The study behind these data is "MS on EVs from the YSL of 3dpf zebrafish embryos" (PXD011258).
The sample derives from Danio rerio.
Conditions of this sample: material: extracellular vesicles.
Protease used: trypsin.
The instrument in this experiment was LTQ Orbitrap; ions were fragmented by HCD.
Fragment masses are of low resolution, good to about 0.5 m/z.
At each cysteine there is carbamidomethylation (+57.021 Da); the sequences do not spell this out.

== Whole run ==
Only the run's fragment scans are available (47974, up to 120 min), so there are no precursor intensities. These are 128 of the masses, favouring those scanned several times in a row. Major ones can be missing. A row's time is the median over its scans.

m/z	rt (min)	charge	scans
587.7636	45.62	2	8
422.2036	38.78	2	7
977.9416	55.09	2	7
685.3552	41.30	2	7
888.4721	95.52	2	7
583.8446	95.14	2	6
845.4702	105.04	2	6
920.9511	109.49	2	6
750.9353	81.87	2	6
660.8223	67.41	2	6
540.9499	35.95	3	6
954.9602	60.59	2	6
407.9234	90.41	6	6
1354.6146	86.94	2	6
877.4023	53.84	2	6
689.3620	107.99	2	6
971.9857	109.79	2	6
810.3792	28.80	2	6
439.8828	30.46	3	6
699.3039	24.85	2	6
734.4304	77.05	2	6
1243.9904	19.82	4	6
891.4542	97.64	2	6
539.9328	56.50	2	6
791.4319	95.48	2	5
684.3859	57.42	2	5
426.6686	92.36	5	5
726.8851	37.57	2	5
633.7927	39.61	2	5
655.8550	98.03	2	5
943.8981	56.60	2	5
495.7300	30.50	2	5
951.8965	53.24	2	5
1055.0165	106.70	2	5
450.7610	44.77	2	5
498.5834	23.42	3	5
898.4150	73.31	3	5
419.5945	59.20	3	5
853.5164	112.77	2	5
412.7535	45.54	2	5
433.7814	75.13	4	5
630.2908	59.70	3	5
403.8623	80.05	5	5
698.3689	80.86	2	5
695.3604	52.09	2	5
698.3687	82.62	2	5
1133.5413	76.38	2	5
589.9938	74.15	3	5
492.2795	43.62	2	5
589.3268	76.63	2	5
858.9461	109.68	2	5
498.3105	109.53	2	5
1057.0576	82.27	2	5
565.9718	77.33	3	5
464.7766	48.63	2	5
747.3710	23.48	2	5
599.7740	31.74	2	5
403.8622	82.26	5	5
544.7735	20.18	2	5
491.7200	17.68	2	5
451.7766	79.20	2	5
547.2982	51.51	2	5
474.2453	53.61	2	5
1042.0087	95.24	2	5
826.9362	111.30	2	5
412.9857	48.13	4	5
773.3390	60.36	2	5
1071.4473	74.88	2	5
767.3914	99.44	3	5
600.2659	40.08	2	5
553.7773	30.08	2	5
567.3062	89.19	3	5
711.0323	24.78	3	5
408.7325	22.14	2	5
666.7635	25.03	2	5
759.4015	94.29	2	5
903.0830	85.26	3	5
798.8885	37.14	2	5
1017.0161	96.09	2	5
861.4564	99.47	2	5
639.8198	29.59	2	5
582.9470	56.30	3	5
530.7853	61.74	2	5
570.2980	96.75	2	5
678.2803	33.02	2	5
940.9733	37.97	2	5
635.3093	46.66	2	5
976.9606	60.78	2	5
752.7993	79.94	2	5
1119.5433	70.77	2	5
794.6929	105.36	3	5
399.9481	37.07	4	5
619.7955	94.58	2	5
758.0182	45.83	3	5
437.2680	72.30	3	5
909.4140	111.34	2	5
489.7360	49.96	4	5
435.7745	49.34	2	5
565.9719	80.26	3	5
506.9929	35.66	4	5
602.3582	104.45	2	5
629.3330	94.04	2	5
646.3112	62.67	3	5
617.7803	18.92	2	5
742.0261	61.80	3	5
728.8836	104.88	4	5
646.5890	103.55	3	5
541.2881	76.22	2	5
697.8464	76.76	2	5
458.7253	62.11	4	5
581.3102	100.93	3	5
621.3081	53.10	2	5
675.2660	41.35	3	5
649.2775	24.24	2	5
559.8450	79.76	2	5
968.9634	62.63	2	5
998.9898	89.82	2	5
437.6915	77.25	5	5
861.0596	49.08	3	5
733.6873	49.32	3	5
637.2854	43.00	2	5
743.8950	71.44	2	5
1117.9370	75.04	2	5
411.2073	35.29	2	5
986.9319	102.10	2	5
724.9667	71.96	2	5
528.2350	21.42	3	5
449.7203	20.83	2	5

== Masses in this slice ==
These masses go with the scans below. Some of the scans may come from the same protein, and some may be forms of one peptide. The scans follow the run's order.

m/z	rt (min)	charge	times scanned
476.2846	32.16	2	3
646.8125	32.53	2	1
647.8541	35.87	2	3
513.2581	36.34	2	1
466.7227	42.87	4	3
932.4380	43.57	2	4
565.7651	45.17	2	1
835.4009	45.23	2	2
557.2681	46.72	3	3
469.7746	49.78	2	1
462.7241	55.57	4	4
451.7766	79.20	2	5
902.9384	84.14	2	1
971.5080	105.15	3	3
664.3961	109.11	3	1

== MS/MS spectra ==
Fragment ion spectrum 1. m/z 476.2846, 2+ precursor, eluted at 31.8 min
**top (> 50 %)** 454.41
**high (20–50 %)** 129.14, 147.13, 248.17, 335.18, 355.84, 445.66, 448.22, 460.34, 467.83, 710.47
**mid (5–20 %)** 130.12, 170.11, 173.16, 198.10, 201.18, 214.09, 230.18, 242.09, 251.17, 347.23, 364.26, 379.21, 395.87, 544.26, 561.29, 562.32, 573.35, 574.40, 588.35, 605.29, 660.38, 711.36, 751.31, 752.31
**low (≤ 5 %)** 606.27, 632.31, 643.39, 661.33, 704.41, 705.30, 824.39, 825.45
Best hit: (+26.02)-TNHIIVTK - probable
Labelled peaks: 147.13 y1+; 248.17 y2+; 347.23 y3+; 460.34 y4+; 573.35 y5+; 710.47 y6+; 355.84 y6++; 824.39 y7+; 242.09 b2+; 379.21 b3+; 605.29 b5+; 704.41 b6+; 129.14 y1-H2O+; 230.18 y2-H2O+; 588.35 b5-NH3+; 214.09 a2+; 574.40 y5+ iso1; 606.27 b5+ iso1; 711.36 y6+ iso1; 825.45 y7+ iso1

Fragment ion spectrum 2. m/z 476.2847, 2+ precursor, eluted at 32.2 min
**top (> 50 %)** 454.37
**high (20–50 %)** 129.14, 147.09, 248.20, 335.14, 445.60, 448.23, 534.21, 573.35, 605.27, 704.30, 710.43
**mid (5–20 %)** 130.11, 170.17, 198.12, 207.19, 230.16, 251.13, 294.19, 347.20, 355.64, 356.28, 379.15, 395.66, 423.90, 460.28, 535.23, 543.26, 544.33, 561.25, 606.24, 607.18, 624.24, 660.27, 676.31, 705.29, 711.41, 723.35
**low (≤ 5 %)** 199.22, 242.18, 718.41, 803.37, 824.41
The same precursor as scan 1 and at about the same time. Recurring here: scan 1's y1+, y2+, y3+, y4+, y5+, y6+, y6++ and y7+.
Best hit: (+26.02)-TNHIIVTK - probable
Labelled peaks: 147.09 y1+; 248.20 y2+; 347.20 y3+; 460.28 y4+; 573.35 y5+; 710.43 y6+; 355.64 y6++; 824.41 y7+; 242.18 b2+; 379.15 b3+; 605.27 b5+; 704.30 b6+; 129.14 y1-H2O+; 230.16 y2-H2O+; 606.24 b5+ iso1; 705.29 b6+ iso1; 711.41 y6+ iso1

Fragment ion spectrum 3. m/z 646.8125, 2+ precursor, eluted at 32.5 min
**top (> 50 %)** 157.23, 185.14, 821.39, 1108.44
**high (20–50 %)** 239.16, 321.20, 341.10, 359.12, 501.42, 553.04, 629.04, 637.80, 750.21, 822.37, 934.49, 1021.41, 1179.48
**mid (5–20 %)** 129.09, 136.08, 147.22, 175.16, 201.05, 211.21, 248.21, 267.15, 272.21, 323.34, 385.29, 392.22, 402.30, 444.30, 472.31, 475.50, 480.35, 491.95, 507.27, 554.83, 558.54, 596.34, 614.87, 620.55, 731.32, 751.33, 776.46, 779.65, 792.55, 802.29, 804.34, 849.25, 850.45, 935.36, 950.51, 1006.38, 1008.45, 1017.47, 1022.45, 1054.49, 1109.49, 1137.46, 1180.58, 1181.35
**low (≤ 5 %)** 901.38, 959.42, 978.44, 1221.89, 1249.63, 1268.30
Best hit: IASSIAENDNMK - secure
Labelled peaks: 147.22 y1+; 392.22 y3+; 507.27 y4+; 750.21 y6+; 821.39 y7+; 934.49 y8+; 1021.41 y9+; 1108.44 y10+; 554.83 y10++; 1179.48 y11+; 185.14 b2+; 272.21 b3+; 359.12 b4+; 472.31 b5+; 901.38 b9+; 129.09 y1-H2O+; 804.34 y7-NH3+; 341.10 b4-H2O+; 157.23 a2+; 444.30 a5+; 637.80 precursor-H2O++; 751.33 y6+ iso1; 822.37 y7+ iso1; 935.36 y8+ iso1; 1022.45 y9+ iso1; 1109.49 y10+ iso1; 1180.58 y11+ iso1

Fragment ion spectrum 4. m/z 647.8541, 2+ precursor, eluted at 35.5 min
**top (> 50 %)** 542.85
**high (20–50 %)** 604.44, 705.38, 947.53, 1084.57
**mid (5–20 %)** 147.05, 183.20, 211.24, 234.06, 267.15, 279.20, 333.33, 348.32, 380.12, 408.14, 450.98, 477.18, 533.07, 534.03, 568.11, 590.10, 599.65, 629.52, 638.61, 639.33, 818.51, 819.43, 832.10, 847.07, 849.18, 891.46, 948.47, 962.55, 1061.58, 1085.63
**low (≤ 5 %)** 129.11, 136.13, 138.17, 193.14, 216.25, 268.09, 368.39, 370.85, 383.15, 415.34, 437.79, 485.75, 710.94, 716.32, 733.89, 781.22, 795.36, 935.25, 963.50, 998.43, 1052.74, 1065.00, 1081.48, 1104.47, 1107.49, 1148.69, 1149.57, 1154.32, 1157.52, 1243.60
Best hit: PIHEIATEAVSK - secure
Labelled peaks: 147.05 y1+; 234.06 y2+; 333.33 y3+; 705.38 y7+; 818.51 y8+; 947.53 y9+; 1084.57 y10+; 542.85 y10++; 599.65 y11++; 211.24 b2+; 348.32 b3+; 477.18 b4+; 590.10 b5+; 891.46 b8+; 962.55 b9+; 1061.58 b10+; 1148.69 b11+; 129.11 y1-H2O+; 216.25 y2-H2O+; 193.14 b2-H2O+; 183.20 a2+; 948.47 y9+ iso1; 963.50 b9+ iso1; 1085.63 y10+ iso1; 1149.57 b11+ iso1

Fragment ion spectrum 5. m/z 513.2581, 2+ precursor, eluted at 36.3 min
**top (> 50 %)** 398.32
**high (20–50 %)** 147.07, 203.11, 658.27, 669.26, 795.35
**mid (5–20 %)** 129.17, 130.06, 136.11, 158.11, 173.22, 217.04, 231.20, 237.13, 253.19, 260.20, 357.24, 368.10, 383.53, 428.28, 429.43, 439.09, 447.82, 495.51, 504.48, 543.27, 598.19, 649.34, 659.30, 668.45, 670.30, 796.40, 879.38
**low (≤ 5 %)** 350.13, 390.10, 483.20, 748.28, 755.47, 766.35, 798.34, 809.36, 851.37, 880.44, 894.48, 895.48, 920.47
Best hit: MVHDDAPLK - secure
Labelled peaks: 147.07 y1+; 260.20 y2+; 357.24 y3+; 428.28 y4+; 543.27 y5+; 658.27 y6+; 795.35 y7+; 398.32 y7++; 894.48 y8+; 447.82 y8++; 231.20 b2+; 368.10 b3+; 483.20 b4+; 598.19 b5+; 669.26 b6+; 766.35 b7+; 879.38 b8+; 129.17 y1-H2O+; 350.13 b3-H2O+; 748.28 b7-H2O+; 203.11 a2+; 851.37 a8+; 504.48 precursor-H2O++; 429.43 y4+ iso1; 659.30 y6+ iso1; 670.30 b6+ iso1; 796.40 y7+ iso1; 880.44 b8+ iso1; 895.48 y8+ iso1

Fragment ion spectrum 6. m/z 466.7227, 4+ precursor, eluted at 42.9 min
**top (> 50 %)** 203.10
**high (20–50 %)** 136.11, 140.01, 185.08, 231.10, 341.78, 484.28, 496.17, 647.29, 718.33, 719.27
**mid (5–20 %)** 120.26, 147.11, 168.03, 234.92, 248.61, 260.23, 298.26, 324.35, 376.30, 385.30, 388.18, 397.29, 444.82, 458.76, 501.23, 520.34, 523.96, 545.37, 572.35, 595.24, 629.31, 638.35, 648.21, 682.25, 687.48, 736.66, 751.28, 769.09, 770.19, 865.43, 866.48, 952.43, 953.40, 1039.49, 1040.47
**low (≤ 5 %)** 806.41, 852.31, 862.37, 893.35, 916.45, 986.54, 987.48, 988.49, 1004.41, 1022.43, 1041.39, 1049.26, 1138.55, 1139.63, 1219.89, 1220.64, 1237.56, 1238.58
Best hit: TEPNM(+15.99)HVSSFAYSHIK - secure
Labelled peaks: 147.11 y1+; 260.23 y2+; 397.29 y3+; 484.28 y4+; 647.29 y5+; 324.35 y5++; 718.33 y6+; 865.43 y7+; 952.43 y8+; 1039.49 y9+; 520.34 y9++; 1138.55 y10+; 638.35 y11++; 769.09 y13++; 545.37 y14+++; 231.10 b2+; 203.10 a2+; 136.11 imm(Y); 648.21 y5+ iso1; 719.27 y6+ iso1; 866.48 y7+ iso1; 953.40 y8+ iso1; 1040.47 y9+ iso1; 1139.63 y10+ iso1

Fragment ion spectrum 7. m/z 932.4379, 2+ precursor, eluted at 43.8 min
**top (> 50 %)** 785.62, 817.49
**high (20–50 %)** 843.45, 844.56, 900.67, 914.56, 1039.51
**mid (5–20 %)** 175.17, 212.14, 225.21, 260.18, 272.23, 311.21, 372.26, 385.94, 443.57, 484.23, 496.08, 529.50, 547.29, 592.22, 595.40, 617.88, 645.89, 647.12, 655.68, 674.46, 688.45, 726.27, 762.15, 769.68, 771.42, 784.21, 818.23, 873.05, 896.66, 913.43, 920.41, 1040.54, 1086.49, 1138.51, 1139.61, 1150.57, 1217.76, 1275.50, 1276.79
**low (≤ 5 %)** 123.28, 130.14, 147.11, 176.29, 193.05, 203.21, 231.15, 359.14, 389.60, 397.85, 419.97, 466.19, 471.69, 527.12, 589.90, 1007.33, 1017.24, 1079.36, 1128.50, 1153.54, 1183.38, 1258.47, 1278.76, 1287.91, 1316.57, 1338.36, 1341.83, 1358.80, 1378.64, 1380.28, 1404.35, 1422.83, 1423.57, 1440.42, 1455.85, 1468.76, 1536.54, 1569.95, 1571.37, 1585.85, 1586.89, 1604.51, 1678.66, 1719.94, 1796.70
The same neutral mass as scan 6, at another charge. The peaks in common include scan 6's b2+, y1+, y2+, y4+, y5+, y9+ and y10+.
Best hit: TEPNM(+15.99)HVSSFAYSHIK - secure
Labelled peaks: 147.11 y1+; 260.18 y2+; 484.23 y4+; 647.12 y5+; 1039.51 y9+; 1138.51 y10+; 1275.50 y11+; 817.49 y14++; 231.15 b2+; 726.27 b6+; 466.19 y4-H2O+; 1258.47 y11-NH3+; 873.05 y15-H2O++; 1128.50 b10-H2O+; 1040.54 y9+ iso1; 1139.61 y10+ iso1

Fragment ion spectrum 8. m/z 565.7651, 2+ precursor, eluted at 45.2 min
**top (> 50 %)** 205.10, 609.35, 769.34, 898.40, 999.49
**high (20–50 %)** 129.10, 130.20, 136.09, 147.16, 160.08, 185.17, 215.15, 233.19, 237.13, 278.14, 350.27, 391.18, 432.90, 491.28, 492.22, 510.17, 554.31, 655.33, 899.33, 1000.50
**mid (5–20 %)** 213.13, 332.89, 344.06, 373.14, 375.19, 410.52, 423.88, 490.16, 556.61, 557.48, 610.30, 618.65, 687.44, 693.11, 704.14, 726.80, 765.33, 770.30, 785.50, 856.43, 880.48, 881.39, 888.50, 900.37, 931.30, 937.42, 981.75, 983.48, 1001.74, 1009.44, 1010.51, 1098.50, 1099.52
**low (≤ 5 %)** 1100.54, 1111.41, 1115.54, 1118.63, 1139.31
Best hit: MTENTYLMK - secure
Labelled peaks: 147.16 y1+; 278.14 y2+; 391.18 y3+; 554.31 y4+; 655.33 y5+; 769.34 y6+; 898.40 y7+; 999.49 y8+; 233.19 b2+; 129.10 y1-H2O+; 373.14 y3-H2O+; 215.15 b2-H2O+; 344.06 b3-H2O+; 205.10 a2+; 556.61 precursor-H2O++; 136.09 imm(Y); 770.30 y6+ iso1; 899.33 y7+ iso1; 1000.50 y8+ iso1

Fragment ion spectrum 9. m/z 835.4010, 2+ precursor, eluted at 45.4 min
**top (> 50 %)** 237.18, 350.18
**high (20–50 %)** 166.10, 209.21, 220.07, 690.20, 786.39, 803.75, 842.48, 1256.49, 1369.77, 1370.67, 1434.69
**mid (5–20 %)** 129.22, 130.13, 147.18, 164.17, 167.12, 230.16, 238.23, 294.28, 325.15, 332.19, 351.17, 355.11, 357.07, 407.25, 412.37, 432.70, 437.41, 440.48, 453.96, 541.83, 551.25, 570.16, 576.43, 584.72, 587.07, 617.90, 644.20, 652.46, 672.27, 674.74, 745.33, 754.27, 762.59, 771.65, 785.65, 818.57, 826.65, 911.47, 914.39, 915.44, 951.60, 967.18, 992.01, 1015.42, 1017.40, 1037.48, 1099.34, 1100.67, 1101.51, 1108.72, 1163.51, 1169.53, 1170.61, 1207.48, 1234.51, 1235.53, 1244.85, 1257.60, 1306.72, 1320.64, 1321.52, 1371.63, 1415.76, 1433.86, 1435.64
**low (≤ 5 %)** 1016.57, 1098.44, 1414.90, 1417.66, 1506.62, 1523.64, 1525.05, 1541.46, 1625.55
Best hit: VHLSAM(+15.99)TENTYLM(+15.99)K - secure
Labelled peaks: 147.18 y1+; 294.28 y2+; 407.25 y3+; 570.16 y4+; 914.39 y7+; 1015.42 y8+; 1320.64 y11+; 1433.86 y12+; 237.18 b2+; 350.18 b3+; 437.41 b4+; 1100.67 b10+; 1523.64 b13+; 762.59 b13++; 129.22 y1-H2O+; 1415.76 y12-H2O+; 332.19 b3-H2O+; 1506.62 b13-NH3+; 209.21 a2+; 826.65 precursor-H2O++; 351.17 b3+ iso1; 915.44 y7+ iso1; 1016.57 y8+ iso1

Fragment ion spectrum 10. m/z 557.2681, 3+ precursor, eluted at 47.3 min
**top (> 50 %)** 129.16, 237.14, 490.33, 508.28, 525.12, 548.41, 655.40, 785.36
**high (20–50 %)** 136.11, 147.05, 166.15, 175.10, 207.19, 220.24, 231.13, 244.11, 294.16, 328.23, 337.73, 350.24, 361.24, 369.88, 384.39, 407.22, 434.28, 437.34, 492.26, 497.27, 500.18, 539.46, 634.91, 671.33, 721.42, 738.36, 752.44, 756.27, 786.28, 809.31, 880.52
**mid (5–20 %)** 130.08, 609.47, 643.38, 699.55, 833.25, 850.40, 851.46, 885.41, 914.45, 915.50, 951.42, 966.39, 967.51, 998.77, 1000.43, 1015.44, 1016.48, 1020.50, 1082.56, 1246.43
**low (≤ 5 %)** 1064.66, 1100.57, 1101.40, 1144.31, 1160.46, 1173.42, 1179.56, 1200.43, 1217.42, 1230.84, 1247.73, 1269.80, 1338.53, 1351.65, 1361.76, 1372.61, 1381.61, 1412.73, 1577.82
The same neutral mass as scan 9, at another charge, but 2 min later. The peaks in common include scan 9's b3+, b4+, b10+, y1+, y2+, y3+, y7+ and y8+.
Best hit: VHLSAM(+15.99)TENTYLM(+15.99)K - secure
Labelled peaks: 147.05 y1+; 294.16 y2+; 407.22 y3+; 671.33 y5+; 785.36 y6+; 914.45 y7+; 1015.44 y8+; 237.14 b2+; 350.24 b3+; 437.34 b4+; 655.40 b6+; 328.23 b6++; 756.27 b7+; 885.41 b8+; 500.18 b9++; 1100.57 b10+; 129.16 y1-H2O+; 738.36 b7-H2O+; 369.88 b7-H2O++; 434.28 b8-H2O++; 1082.56 b10-H2O+; 508.28 b5+ or y8++; 136.11 imm(Y); 786.28 y6+ iso1; 915.50 y7+ iso1; 1016.48 y8+ iso1; 1101.40 b10+ iso1

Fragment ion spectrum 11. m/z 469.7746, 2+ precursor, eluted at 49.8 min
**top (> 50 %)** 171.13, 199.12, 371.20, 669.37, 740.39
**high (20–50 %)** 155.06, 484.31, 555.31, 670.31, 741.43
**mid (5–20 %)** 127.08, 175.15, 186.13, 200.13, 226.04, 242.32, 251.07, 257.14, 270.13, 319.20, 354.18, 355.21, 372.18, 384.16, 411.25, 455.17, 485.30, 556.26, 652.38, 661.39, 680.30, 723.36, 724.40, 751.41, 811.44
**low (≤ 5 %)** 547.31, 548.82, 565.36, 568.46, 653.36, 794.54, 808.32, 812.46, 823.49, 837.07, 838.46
Best hit: (+26.02)-TAANALPVR - probable
Labelled peaks: 175.15 y1+; 371.20 y3+; 484.31 y4+; 555.31 y5+; 669.37 y6+; 740.39 y7+; 811.44 y8+; 199.12 b2+; 270.13 b3+; 384.16 b4+; 455.17 b5+; 257.14 y2-NH3+; 354.18 y3-NH3+; 652.38 y6-NH3+; 723.36 y7-NH3+; 794.54 y8-NH3+; 171.13 a2+; 355.21 y3-NH3+ iso1; 372.18 y3+ iso1; 485.30 y4+ iso1; 556.26 y5+ iso1; 653.36 y6-NH3+ iso1; 670.31 y6+ iso1; 724.40 y7-NH3+ iso1; 741.43 y7+ iso1

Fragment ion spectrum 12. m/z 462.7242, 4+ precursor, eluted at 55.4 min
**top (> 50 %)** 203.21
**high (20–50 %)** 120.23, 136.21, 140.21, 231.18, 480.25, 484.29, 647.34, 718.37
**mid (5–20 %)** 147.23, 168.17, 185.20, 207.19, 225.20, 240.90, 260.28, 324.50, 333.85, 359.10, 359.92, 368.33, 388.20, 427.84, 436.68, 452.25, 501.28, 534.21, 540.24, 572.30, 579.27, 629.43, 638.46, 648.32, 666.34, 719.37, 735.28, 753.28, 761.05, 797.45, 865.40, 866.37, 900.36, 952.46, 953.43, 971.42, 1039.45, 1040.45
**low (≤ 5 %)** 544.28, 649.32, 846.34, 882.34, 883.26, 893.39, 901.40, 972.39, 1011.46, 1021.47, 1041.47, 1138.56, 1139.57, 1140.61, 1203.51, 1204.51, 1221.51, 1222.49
Relative to scan 7, this peptide measures about 15.99 Da lighter. The peaks in common include that scan's b2+, y1+, y2+, y4+, y5+, y9+ and y10+.
Best hit: TEPNMHVSSFAYSHIK - secure
Labelled peaks: 147.23 y1+; 260.28 y2+; 484.29 y4+; 647.34 y5+; 718.37 y6+; 359.92 y6++; 865.40 y7+; 952.46 y8+; 1039.45 y9+; 1138.56 y10+; 638.46 y11++; 761.05 y13++; 540.24 y14+++; 231.18 b2+; 203.21 a2+; 120.23 imm(F); 136.21 imm(Y); 648.32 y5+ iso1; 719.37 y6+ iso1; 866.37 y7+ iso1; 953.43 y8+ iso1; 1040.45 y9+ iso1; 1139.57 y10+ iso1

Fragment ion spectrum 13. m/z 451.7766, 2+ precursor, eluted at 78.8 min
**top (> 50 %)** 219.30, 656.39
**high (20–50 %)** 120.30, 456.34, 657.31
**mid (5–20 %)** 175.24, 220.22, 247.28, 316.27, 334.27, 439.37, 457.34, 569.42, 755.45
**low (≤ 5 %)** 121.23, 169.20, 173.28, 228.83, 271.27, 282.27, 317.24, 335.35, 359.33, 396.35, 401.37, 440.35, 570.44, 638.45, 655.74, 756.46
Best hit: FVSIPALR - secure
Labelled peaks: 175.24 y1+; 359.33 y3+; 456.34 y4+; 228.83 y4++; 569.42 y5+; 656.39 y6+; 755.45 y7+; 247.28 b2+; 334.27 b3+; 271.27 y2-NH3+; 439.37 y4-NH3+; 638.45 y6-H2O+; 316.27 b3-H2O+; 219.30 a2+; 440.35 y4-NH3+ iso1; 457.34 y4+ iso1; 570.44 y5+ iso1; 657.31 y6+ iso1; 756.46 y7+ iso1

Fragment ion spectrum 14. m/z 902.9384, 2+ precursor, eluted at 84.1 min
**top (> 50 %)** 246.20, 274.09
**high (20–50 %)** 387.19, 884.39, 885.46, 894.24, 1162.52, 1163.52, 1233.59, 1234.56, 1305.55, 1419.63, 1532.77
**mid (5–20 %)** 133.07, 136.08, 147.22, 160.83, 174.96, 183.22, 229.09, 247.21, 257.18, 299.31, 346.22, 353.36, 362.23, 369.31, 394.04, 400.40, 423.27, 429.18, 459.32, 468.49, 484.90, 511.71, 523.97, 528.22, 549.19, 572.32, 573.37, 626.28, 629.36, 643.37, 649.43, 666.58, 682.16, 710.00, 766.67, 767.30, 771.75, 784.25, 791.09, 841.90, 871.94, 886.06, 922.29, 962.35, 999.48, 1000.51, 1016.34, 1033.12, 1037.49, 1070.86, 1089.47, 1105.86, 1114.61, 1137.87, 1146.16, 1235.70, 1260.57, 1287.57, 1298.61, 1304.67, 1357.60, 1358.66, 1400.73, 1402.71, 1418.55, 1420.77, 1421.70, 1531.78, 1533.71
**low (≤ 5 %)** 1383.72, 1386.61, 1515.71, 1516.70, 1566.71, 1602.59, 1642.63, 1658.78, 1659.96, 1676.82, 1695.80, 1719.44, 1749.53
Best hit: CILNAAYDTGFRFEK - secure
Labelled peaks: 147.22 y1+; 423.27 y3+; 884.39 y7+; 999.48 y8+; 1162.52 y9+; 1233.59 y10+; 1304.67 y11+; 1418.55 y12+; 710.00 y12++; 1531.78 y13+; 766.67 y13++; 274.09 b2+; 387.19 b3+; 572.32 b5+; 643.37 b6+; 1658.78 b14+; 1287.57 y11-NH3+; 1400.73 y12-H2O+; 257.18 b2-NH3+; 369.31 b3-H2O+; 626.28 b6-NH3+; 133.07 a1+; 246.20 a2+; 894.24 precursor-H2O++; 136.08 imm(Y); 885.46 y7+ iso1; 1163.52 y9+ iso1; 1659.96 b14+ iso1

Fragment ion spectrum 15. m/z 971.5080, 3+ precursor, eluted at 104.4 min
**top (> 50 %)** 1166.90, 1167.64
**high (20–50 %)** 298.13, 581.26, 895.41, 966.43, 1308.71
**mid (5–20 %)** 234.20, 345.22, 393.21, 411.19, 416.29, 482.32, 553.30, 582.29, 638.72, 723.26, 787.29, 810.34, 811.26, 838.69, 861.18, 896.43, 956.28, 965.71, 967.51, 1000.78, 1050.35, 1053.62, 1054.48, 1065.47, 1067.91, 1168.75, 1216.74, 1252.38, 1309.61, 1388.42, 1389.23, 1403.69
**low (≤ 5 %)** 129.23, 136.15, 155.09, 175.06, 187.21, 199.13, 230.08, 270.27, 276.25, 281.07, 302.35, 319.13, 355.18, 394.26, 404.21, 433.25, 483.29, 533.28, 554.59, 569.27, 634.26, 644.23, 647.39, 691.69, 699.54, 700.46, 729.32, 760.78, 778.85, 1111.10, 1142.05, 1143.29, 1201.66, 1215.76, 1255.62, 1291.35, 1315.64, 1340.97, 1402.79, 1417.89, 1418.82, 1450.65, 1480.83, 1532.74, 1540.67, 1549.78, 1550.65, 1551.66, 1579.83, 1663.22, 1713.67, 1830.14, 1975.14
Best hit: HCIAVPTCPAELLRPIHEIATEAVSK - secure
Labelled peaks: 234.20 y2+; 404.21 y4+; 533.28 y5+; 634.26 y6+; 1067.91 y19++; 1166.90 y21++; 1308.71 y24++; 1388.42 y25++; 298.13 b2+; 411.19 b3+; 482.32 b4+; 581.26 b5+; 810.34 b14++; 861.18 b23+++; 129.23 y1-H2O+; 393.21 b3-H2O+; 553.30 a5+; 965.71 precursor-H2O+++; 394.26 b3-H2O+ iso1; 483.29 b4+ iso1; 582.29 b5+ iso1

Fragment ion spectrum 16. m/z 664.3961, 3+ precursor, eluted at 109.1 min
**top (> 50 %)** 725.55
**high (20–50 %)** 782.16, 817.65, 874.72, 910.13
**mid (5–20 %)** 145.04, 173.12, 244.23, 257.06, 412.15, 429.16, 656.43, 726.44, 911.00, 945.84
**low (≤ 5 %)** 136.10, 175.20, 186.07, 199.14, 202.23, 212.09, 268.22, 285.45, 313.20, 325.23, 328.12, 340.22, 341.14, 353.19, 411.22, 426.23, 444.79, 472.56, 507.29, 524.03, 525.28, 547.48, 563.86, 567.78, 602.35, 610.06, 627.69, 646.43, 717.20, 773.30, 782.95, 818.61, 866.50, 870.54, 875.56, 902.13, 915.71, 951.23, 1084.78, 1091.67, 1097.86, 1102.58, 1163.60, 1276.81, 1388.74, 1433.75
Best hit: TAANALPVRVQVDAILALR - secure
Labelled peaks: 656.43 y6+; 627.69 y11++; 725.55 y13++; 782.16 y14++; 817.65 y15++; 874.72 y16++; 910.13 y17++; 945.84 y18++; 173.12 b2+; 244.23 b3+; 429.16 b5+; 340.22 b4-H2O+; 411.22 b5-H2O+; 412.15 b5-NH3+; 525.28 b6-NH3+; 145.04 a2+

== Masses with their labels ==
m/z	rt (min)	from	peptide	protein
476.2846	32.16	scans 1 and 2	(+26.02)-TNHIIVTK	a variant or close relative of vtg1
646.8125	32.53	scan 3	IASSIAENDNMK	a variant or close relative of vtg1
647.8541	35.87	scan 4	PIHEIATEAVSK	a variant or close relative of vtg1
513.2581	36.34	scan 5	MVHDDAPLK	a variant or close relative of vtg1
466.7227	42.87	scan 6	TEPNM(+15.99)HVSSFAYSHIK	a variant or close relative of vtg1
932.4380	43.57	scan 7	TEPNM(+15.99)HVSSFAYSHIK	a variant or close relative of vtg1
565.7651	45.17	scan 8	MTENTYLMK	a variant or close relative of vtg1
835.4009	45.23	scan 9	VHLSAM(+15.99)TENTYLM(+15.99)K	a variant or close relative of vtg1
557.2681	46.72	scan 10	VHLSAM(+15.99)TENTYLM(+15.99)K	a variant or close relative of vtg1
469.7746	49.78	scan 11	(+26.02)-TAANALPVR	a variant or close relative of vtg1
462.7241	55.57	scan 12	TEPNMHVSSFAYSHIK	a variant or close relative of vtg1
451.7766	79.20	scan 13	FVSIPALR	a variant or close relative of vtg1
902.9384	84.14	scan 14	CILNAAYDTGFRFEK	a variant or close relative of vtg1
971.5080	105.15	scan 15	HCIAVPTCPAELLRPIHEIATEAVSK	a variant or close relative of vtg1
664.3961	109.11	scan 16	TAANALPVRVQVDAILALR	a variant or close relative of vtg1

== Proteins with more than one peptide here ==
- Scans 1, 2, 3, 4, 5, 6, 7, 8, 9, 10, 11, 12, 13, 14, 15 and 16: 12 peptides of Vitellogenin 1 (vtg1, Q1LWN2) or of its close relatives.